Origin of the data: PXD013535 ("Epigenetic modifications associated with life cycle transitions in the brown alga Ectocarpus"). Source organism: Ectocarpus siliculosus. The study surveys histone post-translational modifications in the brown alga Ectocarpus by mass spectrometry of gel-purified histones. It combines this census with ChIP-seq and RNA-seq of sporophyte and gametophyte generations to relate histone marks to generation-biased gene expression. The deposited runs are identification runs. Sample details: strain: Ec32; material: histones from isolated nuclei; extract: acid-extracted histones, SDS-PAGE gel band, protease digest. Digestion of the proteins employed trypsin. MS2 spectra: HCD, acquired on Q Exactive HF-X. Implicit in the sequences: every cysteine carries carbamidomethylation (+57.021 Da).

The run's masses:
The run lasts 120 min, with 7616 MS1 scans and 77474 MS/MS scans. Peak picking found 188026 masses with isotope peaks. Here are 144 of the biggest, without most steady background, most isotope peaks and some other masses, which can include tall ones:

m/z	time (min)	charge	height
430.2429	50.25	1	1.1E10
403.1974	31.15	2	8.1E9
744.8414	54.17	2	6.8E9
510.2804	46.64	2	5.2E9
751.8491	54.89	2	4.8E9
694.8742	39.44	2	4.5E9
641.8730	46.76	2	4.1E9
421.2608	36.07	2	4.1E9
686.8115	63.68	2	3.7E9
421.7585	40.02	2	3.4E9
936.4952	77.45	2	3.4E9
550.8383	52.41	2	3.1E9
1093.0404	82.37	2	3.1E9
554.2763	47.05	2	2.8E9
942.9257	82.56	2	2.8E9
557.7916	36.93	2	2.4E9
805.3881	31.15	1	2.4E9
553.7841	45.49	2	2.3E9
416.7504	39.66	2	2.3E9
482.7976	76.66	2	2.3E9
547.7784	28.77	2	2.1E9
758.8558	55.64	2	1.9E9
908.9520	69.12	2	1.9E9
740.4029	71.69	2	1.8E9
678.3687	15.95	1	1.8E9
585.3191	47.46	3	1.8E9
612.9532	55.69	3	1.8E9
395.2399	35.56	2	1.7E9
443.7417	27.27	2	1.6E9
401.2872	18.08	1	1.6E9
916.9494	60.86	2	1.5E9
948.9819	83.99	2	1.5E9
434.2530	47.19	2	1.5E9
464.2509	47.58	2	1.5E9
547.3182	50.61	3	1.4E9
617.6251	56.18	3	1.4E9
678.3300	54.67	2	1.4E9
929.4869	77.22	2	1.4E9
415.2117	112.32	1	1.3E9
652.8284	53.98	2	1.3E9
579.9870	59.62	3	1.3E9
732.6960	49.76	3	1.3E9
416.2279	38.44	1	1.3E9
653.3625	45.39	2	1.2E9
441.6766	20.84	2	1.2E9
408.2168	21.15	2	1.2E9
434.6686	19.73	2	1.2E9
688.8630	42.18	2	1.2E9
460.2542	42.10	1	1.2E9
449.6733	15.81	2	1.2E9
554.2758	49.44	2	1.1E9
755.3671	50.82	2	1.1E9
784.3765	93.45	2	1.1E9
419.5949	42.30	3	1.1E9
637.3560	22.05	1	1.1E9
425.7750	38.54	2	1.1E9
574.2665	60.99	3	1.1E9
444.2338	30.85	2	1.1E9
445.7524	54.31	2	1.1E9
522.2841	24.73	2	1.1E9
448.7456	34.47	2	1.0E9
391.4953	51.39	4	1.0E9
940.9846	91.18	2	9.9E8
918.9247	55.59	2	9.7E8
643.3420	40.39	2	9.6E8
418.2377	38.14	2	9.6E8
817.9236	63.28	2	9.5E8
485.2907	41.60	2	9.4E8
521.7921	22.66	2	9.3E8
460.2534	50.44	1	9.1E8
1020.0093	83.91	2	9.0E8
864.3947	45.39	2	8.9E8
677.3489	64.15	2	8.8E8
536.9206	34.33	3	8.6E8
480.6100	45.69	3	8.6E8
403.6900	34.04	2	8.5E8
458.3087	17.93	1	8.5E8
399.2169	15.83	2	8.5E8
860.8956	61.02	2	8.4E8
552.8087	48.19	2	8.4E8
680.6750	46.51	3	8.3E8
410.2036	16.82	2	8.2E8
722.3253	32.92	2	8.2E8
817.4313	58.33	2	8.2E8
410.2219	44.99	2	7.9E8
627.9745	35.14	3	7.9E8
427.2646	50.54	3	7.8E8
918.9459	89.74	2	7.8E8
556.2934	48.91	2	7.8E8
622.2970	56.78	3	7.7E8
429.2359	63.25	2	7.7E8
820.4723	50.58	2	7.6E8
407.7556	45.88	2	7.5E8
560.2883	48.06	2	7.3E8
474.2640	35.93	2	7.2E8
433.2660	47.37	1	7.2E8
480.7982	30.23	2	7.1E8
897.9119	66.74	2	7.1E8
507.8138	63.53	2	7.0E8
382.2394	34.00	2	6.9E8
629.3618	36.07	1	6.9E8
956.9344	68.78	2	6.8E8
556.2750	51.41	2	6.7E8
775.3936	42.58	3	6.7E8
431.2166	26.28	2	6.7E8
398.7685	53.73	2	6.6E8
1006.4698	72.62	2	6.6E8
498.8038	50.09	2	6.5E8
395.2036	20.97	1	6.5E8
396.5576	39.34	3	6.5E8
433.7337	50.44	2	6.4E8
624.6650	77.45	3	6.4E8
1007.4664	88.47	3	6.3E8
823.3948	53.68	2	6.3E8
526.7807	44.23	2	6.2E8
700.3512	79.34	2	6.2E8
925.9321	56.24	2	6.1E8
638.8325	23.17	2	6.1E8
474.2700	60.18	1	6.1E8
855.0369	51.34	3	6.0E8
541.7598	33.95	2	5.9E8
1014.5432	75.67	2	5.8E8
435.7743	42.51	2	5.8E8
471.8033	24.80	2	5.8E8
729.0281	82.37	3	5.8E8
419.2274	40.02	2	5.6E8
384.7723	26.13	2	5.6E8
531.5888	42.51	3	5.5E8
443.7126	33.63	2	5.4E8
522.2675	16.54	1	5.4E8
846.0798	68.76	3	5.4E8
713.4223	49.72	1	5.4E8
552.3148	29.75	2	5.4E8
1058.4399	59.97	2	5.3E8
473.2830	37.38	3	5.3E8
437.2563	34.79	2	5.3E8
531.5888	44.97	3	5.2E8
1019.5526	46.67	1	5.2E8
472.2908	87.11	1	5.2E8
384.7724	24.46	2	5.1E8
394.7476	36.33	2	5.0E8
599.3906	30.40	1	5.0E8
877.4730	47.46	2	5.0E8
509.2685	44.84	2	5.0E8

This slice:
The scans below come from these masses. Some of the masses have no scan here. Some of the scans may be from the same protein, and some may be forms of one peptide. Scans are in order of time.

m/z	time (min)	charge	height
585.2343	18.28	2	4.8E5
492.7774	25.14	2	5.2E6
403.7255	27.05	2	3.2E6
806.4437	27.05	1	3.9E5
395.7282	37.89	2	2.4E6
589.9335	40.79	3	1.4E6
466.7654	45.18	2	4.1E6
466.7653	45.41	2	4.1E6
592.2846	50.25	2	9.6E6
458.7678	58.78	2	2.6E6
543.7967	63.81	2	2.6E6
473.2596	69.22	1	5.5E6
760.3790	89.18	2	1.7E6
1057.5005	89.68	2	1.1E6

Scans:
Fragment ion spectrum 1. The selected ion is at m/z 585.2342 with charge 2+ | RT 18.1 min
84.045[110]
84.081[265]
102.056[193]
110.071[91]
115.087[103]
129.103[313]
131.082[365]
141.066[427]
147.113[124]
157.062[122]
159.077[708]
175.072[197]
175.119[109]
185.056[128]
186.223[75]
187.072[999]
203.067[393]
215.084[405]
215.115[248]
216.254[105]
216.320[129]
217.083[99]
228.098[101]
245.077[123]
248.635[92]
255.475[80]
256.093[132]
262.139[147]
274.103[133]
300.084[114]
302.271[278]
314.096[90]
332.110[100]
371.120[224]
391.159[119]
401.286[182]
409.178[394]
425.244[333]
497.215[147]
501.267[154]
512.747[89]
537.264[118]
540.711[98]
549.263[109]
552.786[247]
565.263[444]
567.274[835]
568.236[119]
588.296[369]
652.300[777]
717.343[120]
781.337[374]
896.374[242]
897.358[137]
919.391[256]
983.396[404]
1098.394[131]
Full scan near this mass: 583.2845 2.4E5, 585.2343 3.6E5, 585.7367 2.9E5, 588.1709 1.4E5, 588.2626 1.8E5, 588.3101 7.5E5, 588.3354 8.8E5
Interpretation: ADSDESGVM[Oxidation]DK
Chance of being right: 0.99
Peak annotations: Imm-E-H2O = 84.045; Imm-K-NH3 = 84.081; Imm-E = 102.056; y1-H2O = 129.103; y1 = 147.113; a2 = 159.077; b2 = 187.072; b3-H2O = 256.093; y2 = 262.139; b3 = 274.103; internal SDE-H2O = 314.096; internal SDE = 332.110; b4-H2O = 371.120; y3-H2O = 391.159; y3 = 409.178; y5-CH4SO = 501.267; y10-H2O²⁺ = 540.711; y5 = 565.263; y6-CH4SO = 588.296; y6 = 652.300; y7-CH4SO = 717.343; y7 = 781.337; y8 = 896.374; y9 = 983.396

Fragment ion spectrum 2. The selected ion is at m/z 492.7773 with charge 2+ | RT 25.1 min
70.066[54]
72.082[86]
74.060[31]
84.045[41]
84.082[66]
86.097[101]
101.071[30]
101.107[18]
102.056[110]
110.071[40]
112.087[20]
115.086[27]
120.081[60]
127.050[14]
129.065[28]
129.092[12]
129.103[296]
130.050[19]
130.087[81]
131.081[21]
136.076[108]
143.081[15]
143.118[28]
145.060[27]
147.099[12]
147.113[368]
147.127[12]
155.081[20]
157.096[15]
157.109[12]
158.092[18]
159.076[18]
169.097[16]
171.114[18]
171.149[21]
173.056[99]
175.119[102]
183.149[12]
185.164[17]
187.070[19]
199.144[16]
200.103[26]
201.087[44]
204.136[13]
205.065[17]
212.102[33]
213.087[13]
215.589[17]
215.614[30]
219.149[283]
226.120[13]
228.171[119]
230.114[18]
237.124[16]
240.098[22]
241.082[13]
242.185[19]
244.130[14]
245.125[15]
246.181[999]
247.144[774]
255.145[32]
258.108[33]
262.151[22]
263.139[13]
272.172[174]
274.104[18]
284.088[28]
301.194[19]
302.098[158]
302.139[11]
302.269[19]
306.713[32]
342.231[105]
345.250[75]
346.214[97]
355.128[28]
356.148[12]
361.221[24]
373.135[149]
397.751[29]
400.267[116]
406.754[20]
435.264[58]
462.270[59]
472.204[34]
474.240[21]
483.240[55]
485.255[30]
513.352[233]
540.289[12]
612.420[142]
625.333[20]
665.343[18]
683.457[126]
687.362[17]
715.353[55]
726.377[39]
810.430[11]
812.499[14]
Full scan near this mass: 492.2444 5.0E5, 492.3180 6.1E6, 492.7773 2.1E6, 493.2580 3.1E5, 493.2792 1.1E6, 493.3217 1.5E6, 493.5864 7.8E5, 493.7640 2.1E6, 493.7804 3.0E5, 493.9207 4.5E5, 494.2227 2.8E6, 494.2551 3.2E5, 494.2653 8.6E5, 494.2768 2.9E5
Interpretation: DGEAVIKPR
Chance of being right: 0.99
Peak annotations: Imm-P = 70.066; Imm-V = 72.082; Imm-E-H2O = 84.045; Imm-K-NH3 = 84.082; Imm-L/I = 86.097; Imm-K = 101.107; Imm-E = 102.056; Imm-R-NH3 = 112.087; a2 = 145.060; y1-H2O = 157.109; y1-NH3 = 158.092; b2 = 173.056; y1 = 175.119; internal GEA-H2O = 240.098; y2-NH3 = 255.145; internal GEA = 258.108; y2 = 272.172; a3 = 274.104; b3-H2O = 284.088; b3 = 302.098; y5²⁺ = 306.713; y6²⁺ = 342.231; b4-H2O = 355.128; b4 = 373.135; y7-H2O²⁺ = 397.751; y3 = 400.267; y7²⁺ = 406.754; y8²⁺ = 435.264; b5 = 472.204; y4 = 513.352; y5 = 612.420; y6 = 683.457; b8 = 810.430; y7 = 812.499

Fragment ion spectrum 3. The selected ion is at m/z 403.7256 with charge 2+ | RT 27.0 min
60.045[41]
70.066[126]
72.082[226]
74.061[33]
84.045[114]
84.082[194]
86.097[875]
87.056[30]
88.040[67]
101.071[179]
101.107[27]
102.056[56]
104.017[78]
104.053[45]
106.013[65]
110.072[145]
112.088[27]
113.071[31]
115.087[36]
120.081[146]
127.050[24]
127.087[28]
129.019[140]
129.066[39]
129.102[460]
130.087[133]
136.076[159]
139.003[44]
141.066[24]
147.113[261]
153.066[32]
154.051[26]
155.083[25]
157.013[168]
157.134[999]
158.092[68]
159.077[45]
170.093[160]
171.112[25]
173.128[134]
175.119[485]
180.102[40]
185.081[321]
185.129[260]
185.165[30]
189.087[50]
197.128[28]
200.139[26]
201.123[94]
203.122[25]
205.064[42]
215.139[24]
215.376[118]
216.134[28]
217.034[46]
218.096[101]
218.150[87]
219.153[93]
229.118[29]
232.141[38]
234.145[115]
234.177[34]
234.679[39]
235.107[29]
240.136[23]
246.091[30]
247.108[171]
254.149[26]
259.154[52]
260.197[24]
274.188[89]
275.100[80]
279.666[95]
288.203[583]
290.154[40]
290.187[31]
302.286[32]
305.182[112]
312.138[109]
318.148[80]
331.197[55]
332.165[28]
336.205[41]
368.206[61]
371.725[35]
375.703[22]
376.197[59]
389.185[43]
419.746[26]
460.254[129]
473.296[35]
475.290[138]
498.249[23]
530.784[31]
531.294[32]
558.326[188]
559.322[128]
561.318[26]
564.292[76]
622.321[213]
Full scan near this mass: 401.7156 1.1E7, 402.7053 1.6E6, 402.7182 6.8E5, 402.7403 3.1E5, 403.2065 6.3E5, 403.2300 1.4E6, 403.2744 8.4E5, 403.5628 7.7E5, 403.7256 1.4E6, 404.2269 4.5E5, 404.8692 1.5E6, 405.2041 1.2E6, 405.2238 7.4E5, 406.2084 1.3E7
Interpretation: AIM[Oxidation]GLASK
Chance of being right: 0.99
Peak annotations: Imm-S = 60.045; Imm-K-NH3 = 84.082; Imm-L/I = 86.097; Imm-K = 101.107; Imm-M = 104.053; y1-H2O = 129.102; y1-NH3 = 130.087; y1 = 147.113; a2 = 157.134; b2 = 185.129; y4-NH3²⁺ = 201.123; y2-H2O = 216.134; y2 = 234.145; y3 = 305.182; internal IM[Oxidation]G = 318.148; b3 = 332.165; y7-CH4SO²⁺ = 336.205; y7²⁺ = 368.206; p-CH4SO²⁺ = 371.725; b4 = 389.185; y5 = 475.290; y6-CH4SO = 558.326; y6 = 622.321

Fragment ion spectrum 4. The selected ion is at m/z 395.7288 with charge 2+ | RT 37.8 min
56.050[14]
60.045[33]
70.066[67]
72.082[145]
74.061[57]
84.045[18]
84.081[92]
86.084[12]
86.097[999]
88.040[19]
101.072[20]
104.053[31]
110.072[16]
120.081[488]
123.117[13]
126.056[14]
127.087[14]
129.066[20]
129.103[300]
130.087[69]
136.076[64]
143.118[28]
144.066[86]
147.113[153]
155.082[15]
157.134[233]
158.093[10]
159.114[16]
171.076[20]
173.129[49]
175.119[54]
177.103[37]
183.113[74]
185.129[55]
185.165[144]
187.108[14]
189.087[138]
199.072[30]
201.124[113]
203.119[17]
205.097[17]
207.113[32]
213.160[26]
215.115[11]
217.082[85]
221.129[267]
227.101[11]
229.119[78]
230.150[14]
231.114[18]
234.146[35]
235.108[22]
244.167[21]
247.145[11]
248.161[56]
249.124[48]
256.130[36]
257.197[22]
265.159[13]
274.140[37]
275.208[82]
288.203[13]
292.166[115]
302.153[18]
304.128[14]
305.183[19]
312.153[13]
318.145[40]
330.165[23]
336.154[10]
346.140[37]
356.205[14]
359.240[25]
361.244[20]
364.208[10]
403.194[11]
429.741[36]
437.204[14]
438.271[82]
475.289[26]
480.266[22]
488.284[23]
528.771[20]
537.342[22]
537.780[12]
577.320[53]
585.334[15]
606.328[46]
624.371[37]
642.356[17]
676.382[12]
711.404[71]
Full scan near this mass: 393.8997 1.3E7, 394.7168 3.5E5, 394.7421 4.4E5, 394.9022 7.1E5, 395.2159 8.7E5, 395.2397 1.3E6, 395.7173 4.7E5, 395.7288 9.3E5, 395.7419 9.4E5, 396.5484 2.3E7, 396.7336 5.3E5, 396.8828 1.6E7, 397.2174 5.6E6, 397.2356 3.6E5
Relative to scan 3, this peptide measures about 15.99 Da lighter. Shared peaks include that scan's b2, y1, y2, y3 and y5. Moved by the same mass: scan 3's y6 to 606.328.
Interpretation: AIMGLASK
Chance of being right: 0.98
Peak annotations: Imm-S = 60.045; Imm-K-NH3 = 84.081; Imm-L/I = 86.097; Imm-M = 104.053; y1-H2O = 129.103; y1-NH3 = 130.087; y1 = 147.113; a2 = 157.134; b2 = 185.129; y4-NH3²⁺ = 201.124; y2 = 234.146; y3 = 305.183; y5 = 475.289; y6 = 606.328
Another precursor seems to contribute: FGPEAIR, 2+, precursor 395.22. Ions: y1 = 175.119; b2 = 205.097; y2 = 288.203; b3 = 302.153; y3 = 359.240; y4 = 488.284; y5 = 585.334; y6 = 642.356

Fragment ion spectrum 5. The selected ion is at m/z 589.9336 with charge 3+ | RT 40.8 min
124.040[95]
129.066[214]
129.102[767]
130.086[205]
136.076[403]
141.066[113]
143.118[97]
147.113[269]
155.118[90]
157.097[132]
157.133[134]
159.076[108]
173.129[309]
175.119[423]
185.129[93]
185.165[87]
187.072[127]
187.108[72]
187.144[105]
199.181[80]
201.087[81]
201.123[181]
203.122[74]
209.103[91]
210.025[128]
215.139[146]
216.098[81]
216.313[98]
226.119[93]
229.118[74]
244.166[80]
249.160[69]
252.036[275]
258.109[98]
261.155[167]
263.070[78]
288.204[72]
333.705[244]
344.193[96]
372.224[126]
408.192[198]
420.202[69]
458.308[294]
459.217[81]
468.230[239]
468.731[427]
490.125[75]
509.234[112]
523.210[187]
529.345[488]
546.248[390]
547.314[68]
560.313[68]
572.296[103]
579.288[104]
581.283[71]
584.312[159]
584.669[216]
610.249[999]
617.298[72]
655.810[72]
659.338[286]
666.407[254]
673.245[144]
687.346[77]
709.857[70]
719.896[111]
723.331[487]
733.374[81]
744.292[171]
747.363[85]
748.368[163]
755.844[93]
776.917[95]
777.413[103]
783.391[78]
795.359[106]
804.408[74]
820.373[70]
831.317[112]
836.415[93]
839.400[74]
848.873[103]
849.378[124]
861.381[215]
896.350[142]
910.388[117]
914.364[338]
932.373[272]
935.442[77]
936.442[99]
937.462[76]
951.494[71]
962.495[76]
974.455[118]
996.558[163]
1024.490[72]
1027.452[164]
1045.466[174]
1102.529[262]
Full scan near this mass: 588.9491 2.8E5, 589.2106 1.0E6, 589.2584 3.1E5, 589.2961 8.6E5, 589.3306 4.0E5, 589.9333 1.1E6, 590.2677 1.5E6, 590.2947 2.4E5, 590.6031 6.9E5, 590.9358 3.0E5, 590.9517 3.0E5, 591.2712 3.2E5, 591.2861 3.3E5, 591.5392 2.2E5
Interpretation: AGEYDHASTLLSDM[Oxidation]NK
Chance of being right: 0.99
Peak annotations: b2 = 129.066; y1-H2O = 129.102; y1-NH3 = 130.086; Imm-Y = 136.076; y1 = 147.113; b3 = 258.109; y2 = 261.155; y3-CH4SO = 344.193; y3 = 408.192; y4-CH4SO = 459.217; y4 = 523.210; y5-CH4SO = 546.248; y5 = 610.249; y6-CH4SO = 659.338; b6 = 673.245; y6 = 723.331; b7 = 744.292; y13²⁺ = 755.844; y14²⁺ = 820.373; b8 = 831.317; y7 = 836.415; y15²⁺ = 848.873; y15²⁺ M+1 = 849.378; b9-H2O = 914.364; b9 = 932.373; y8 = 937.462; y9 = 1024.490; b10-H2O = 1027.452; b10 = 1045.466

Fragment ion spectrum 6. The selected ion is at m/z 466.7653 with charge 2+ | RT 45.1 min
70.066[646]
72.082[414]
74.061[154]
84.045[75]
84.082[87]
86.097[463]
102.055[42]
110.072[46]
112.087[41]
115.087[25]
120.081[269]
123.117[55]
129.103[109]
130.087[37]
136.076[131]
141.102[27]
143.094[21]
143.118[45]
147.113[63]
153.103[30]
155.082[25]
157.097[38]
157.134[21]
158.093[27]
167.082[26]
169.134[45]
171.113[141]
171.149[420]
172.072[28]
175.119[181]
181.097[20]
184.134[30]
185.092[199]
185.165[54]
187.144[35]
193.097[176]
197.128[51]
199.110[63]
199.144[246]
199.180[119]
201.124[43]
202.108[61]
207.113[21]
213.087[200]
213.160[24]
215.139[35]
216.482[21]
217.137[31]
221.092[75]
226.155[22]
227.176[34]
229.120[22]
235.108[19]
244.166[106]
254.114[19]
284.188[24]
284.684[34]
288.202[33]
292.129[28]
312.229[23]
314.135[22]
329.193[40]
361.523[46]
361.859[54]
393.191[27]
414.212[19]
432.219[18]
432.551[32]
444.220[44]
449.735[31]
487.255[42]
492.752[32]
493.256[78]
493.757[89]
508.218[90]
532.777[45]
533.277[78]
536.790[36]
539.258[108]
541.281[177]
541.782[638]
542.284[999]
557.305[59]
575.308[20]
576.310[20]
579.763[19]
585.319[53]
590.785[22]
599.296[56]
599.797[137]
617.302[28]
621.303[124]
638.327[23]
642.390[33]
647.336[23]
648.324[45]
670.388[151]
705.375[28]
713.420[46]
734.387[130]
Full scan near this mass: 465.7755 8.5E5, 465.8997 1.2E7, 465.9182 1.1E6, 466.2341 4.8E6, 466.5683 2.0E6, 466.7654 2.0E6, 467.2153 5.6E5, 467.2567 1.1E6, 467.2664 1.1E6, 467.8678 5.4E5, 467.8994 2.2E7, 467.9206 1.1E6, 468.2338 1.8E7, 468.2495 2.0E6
Interpretation: VVLLDM[Oxidation]AR
Chance of being right: 0.99
Peak annotations: Imm-V = 72.082; Imm-L/I = 86.097; Imm-R-NH3 = 112.087; y1-NH3 = 158.093; a2 = 171.149; y1 = 175.119; b2 = 199.144; b3 = 312.229; y3-CH4SO = 329.193; y3 = 393.191; y4-CH4SO = 444.220; y4 = 508.218; y5-CH4SO = 557.305; y5 = 621.303; y6-CH4SO = 670.388; y6 = 734.387

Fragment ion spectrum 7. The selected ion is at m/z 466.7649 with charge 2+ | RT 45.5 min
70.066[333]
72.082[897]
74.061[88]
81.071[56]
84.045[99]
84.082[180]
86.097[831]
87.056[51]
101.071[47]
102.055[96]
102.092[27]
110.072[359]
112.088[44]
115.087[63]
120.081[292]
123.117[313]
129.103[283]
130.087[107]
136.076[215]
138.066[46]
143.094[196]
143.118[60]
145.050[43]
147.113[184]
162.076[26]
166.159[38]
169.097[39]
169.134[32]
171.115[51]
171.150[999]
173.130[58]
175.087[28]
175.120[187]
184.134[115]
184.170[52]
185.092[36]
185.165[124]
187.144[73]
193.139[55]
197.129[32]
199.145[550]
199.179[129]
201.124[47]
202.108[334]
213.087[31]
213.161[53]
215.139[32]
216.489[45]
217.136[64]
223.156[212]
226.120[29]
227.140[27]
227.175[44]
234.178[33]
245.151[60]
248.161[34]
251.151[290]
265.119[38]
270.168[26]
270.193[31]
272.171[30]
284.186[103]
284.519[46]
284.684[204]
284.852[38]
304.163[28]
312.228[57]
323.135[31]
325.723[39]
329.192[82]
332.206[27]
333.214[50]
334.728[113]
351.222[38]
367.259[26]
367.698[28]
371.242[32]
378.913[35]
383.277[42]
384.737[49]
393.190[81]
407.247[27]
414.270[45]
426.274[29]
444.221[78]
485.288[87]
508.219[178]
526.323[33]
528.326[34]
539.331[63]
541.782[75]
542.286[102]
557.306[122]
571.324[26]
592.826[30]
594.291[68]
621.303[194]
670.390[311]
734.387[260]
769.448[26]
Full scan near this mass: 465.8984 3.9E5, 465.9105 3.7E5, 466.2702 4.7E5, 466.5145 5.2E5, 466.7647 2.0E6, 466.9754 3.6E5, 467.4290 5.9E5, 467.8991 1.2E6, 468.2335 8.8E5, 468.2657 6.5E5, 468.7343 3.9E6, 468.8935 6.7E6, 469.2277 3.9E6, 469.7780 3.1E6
Same precursor as scan 6 and at about the same time. Shared peaks include that scan's b2, b3, y1, y3, y4, y5 and y6.
Interpretation: VVLLDM[Oxidation]AR
Chance of being right: 0.99
Peak annotations: Imm-V = 72.082; Imm-L/I = 86.097; Imm-R-NH3 = 112.088; a2 = 171.150; y1 = 175.120; b2 = 199.145; b3 = 312.228; y3-CH4SO = 329.192; y6²⁺ = 367.698; y3 = 393.190; y4-CH4SO = 444.221; y4 = 508.219; y5-CH4SO = 557.306; y5 = 621.303; y6-CH4SO = 670.390; y6 = 734.387

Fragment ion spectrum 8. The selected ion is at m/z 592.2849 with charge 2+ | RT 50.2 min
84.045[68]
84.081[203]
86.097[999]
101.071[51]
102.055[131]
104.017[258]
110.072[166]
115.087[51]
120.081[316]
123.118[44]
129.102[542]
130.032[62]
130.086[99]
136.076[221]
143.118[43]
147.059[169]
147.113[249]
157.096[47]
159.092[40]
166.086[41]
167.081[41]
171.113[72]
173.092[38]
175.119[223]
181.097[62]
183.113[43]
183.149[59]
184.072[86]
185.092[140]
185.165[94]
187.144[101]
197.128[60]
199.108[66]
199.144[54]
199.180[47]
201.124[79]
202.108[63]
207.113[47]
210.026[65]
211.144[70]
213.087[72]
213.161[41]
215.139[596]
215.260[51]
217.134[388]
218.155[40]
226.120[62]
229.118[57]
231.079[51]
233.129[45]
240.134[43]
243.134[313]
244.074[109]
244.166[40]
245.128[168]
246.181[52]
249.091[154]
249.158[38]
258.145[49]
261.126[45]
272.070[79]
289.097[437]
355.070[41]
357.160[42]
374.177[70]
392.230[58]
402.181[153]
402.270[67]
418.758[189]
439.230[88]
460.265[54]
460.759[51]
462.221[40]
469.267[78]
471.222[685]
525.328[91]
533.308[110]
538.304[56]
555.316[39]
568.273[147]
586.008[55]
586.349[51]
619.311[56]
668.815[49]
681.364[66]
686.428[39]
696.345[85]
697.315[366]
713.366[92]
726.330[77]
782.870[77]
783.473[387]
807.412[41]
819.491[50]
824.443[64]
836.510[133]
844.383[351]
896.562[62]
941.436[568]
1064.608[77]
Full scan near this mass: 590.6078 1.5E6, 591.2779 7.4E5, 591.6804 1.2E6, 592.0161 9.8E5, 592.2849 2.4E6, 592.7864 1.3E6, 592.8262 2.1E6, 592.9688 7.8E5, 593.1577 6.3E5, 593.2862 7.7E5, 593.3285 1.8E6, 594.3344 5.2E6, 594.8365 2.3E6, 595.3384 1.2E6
Interpretation: IEPFEETYR
Chance of being right: 0.99
Peak annotations: Imm-E-H2O = 84.045; Imm-L/I = 86.097; Imm-E = 102.055; Imm-F = 120.081; Imm-Y = 136.076; y1 = 175.119; a2 = 215.139; b2 = 243.134; y3 = 439.230; y7-H2O²⁺ = 462.221; y7²⁺ = 471.222; y4 = 568.273; y5 = 697.315; y6 = 844.383; y7 = 941.436

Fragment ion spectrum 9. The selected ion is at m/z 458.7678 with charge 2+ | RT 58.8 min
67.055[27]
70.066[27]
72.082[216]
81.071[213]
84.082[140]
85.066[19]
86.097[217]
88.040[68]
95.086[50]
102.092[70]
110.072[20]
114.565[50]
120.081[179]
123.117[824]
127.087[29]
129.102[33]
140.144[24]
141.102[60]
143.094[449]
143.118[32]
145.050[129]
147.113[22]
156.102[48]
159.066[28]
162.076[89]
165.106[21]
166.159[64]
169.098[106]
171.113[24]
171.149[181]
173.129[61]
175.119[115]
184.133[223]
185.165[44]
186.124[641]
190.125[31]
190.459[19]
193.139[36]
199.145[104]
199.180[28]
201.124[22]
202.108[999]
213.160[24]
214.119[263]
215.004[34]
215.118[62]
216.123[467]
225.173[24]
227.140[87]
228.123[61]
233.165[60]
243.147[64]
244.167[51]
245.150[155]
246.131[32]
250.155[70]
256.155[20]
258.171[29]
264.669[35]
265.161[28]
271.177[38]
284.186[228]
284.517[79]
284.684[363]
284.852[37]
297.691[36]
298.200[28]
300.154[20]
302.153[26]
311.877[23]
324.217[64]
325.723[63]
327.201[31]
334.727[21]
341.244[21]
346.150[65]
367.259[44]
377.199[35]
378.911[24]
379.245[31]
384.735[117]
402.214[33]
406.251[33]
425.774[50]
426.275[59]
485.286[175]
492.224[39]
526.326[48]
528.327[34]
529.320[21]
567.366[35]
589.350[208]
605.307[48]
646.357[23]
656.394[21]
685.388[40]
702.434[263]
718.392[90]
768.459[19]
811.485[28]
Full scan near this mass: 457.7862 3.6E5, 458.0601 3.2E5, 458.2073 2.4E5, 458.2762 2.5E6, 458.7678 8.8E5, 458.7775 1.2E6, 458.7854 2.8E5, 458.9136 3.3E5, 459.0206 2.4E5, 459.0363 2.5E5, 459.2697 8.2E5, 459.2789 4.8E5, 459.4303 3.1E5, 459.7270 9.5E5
Against scan 7, the neutral mass is about 15.99 Da lighter. Shared peaks include that scan's b2 and y1. Moved by the same mass: scan 7's y3 to 377.199, y4 to 492.224, y5 to 605.307, y6 to 718.392.
Interpretation: VVLLDMAR
Chance of being right: 0.90
Peak annotations: Imm-V = 72.082; Imm-L/I = 86.097; Imm-D = 88.040; a2 = 171.149; y1 = 175.119; b2 = 199.145; y3 = 377.199; y4 = 492.224; y5 = 605.307; y6 = 718.392

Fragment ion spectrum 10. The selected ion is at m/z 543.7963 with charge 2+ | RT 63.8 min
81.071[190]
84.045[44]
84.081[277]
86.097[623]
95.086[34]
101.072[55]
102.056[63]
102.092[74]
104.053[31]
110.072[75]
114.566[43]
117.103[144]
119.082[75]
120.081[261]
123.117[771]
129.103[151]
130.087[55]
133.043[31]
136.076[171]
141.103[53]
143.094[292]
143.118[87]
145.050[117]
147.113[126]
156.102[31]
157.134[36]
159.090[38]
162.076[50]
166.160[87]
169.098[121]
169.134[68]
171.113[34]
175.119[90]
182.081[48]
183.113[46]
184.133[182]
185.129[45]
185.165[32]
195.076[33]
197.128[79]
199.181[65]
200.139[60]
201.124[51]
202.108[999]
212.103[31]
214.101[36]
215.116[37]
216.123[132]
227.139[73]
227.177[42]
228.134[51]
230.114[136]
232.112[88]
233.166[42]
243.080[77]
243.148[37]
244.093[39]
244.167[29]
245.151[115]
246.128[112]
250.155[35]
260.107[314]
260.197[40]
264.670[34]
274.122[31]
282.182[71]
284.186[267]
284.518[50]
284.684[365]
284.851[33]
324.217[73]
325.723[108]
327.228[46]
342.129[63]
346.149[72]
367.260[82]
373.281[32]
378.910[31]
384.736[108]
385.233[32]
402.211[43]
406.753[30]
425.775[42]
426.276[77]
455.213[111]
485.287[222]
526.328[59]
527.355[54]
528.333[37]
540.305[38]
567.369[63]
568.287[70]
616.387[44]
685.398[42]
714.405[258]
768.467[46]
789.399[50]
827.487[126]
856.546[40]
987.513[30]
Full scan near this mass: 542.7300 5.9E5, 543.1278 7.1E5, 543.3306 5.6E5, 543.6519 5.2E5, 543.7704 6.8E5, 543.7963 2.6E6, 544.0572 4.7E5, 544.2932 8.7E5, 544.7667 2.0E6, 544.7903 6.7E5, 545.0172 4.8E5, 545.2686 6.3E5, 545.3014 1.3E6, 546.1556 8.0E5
Interpretation: VCLPEDLIK
Chance of being right: 0.99
Peak annotations: Imm-E-H2O = 84.045; Imm-K-NH3 = 84.081; Imm-L/I = 86.097; Imm-E = 102.056; y1-H2O = 129.103; y1-NH3 = 130.087; Imm-C(cam) = 133.043; y1 = 147.113; a2 = 232.112; b2 = 260.107; y2 = 260.197; y3 = 373.281; y6 = 714.405; y7 = 827.487; y8 = 987.513

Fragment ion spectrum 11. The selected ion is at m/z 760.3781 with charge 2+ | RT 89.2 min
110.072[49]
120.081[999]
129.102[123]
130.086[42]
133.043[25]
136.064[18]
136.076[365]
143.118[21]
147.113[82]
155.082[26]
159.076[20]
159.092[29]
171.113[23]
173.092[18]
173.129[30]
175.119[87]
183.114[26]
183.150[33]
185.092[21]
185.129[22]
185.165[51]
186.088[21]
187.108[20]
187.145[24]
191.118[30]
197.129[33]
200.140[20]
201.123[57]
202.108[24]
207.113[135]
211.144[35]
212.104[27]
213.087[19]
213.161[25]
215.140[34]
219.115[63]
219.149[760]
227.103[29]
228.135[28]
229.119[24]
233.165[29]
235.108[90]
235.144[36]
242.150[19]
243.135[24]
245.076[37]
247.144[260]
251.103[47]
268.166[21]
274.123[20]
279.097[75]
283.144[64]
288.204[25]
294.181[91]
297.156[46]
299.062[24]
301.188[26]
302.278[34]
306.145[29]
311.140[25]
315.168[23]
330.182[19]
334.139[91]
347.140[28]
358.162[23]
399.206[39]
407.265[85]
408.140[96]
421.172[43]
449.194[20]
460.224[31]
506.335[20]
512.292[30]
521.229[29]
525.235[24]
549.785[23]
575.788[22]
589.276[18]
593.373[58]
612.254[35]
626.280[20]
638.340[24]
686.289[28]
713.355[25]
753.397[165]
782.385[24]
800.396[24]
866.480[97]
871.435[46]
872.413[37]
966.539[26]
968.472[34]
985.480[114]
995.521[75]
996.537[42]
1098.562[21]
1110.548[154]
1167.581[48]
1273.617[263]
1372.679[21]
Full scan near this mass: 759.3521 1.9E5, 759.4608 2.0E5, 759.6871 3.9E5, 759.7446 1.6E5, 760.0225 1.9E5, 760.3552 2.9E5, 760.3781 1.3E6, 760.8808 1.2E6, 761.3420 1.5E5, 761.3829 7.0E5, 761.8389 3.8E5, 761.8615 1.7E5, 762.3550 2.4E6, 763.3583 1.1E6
Interpretation: FVYDEICSVLFK
Chance of being right: 0.99
Peak annotations: Imm-F = 120.081; y1-H2O = 129.102; y1-NH3 = 130.086; Imm-C(cam) = 133.043; Imm-Y = 136.076; y1 = 147.113; internal VL-CO = 185.165; internal SV = 187.108; internal VL = 213.161; internal EI-CO = 215.140; a2 = 219.149; internal EI = 243.135; internal DE = 245.076; b2 = 247.144; internal YD-CO = 251.103; internal IC = 274.123; internal YD = 279.097; y2 = 294.181; internal CSV = 347.140; internal DEI = 358.162; y3 = 407.265; internal YDE = 408.140; internal ICSV = 460.224; y4 = 506.335; b4 = 525.235; y6 = 753.397; y7 = 866.480; y8 = 995.521; y9 = 1110.548; y10 = 1273.617; y11 = 1372.679

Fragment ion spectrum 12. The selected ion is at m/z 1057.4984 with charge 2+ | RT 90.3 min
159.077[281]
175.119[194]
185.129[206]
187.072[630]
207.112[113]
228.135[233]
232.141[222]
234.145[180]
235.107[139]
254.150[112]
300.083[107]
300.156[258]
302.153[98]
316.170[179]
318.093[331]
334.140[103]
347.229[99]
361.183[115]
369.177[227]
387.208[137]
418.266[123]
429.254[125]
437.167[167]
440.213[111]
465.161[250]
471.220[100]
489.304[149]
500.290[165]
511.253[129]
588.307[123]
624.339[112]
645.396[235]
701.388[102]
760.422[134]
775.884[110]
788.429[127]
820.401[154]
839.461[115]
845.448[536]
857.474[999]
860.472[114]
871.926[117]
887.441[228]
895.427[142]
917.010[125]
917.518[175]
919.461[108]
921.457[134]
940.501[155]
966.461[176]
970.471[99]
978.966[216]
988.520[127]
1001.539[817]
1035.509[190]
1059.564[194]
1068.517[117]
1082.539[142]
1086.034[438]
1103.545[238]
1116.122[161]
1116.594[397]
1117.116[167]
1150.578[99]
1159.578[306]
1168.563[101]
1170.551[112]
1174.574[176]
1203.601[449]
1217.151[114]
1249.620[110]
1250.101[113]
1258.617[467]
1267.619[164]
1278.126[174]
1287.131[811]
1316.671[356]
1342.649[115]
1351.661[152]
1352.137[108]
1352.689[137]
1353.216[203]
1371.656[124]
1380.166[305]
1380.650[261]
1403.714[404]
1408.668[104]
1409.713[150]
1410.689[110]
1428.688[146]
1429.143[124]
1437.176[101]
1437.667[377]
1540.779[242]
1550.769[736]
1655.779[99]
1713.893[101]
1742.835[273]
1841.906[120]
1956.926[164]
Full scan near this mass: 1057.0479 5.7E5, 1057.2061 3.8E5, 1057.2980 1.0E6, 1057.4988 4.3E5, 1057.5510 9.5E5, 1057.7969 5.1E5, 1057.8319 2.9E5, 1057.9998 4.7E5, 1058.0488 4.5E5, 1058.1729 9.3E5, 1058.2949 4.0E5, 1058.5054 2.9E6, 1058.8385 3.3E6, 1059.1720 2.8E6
Interpretation: DSDFVPSVNAYVATIEACR
Chance of being right: 0.90
Peak annotations: y1 = 175.119; b3-H2O = 300.083; b3 = 318.093; a4 = 437.167; b4 = 465.161; y14²⁺ = 775.884; y7 = 820.401; y8 = 919.461; y9 = 1082.539; y11-H2O = 1249.620; y11 = 1267.619; y14 = 1550.769
Another precursor seems to contribute: DALNGEGPTFTIDVSDHSLSDGVGSLNLEGR, 3+, precursor 1058.17. Ions: b2 = 187.072; y2 = 232.141; b3 = 300.156; y3 = 361.183; b5 = 471.220; y5 = 588.307; y7 = 788.429; y8 = 845.448; y10 = 1001.539; y12 = 1203.601; y14 = 1403.714; y15 = 1540.779; y17 = 1742.835; y18 = 1841.906; y19 = 1956.926

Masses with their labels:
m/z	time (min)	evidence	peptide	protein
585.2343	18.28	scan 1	ADSDESGVM[Oxidation]DK	Predicted mitochondrial protein (D7G4I1)
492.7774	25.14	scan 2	DGEAVIKPR	Predicted mitochondrial protein (D7G4I1)
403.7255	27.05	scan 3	AIM[Oxidation]GLASK	Predicted mitochondrial protein (D7G4I1)
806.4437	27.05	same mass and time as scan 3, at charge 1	AIM[Oxidation]GLASK	Predicted mitochondrial protein (D7G4I1)
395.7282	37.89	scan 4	AIMGLASK	Predicted mitochondrial protein (D7G4I1)
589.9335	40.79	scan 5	AGEYDHASTLLSDM[Oxidation]NK	Predicted mitochondrial protein (D7G4I1)
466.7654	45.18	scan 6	VVLLDM[Oxidation]AR	Predicted mitochondrial protein (D7G4I1)
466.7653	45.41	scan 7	VVLLDM[Oxidation]AR	Predicted mitochondrial protein (D7G4I1)
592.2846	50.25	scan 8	IEPFEETYR	Predicted mitochondrial protein (D7G4I1)
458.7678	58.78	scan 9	VVLLDMAR	Predicted mitochondrial protein (D7G4I1)
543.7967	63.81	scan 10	VCLPEDLIK	Predicted mitochondrial protein (D7G4I1)
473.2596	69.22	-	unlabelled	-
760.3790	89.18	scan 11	FVYDEICSVLFK	Predicted mitochondrial protein (D7G4I1)
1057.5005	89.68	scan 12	DSDFVPSVNAYVATIEACR	Predicted mitochondrial protein (D7G4I1)

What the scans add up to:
- Scans 1, 2, 3, 4, 5, 6, 7, 8, 9, 10, 11 and 12: 9 peptides of Predicted mitochondrial protein (Esi_0057_0051, D7G4I1). These scans cover residues 125-135, 181-199, 201-225, 255-271, 295-306, 352-359 and 385-393 of its 432 residues.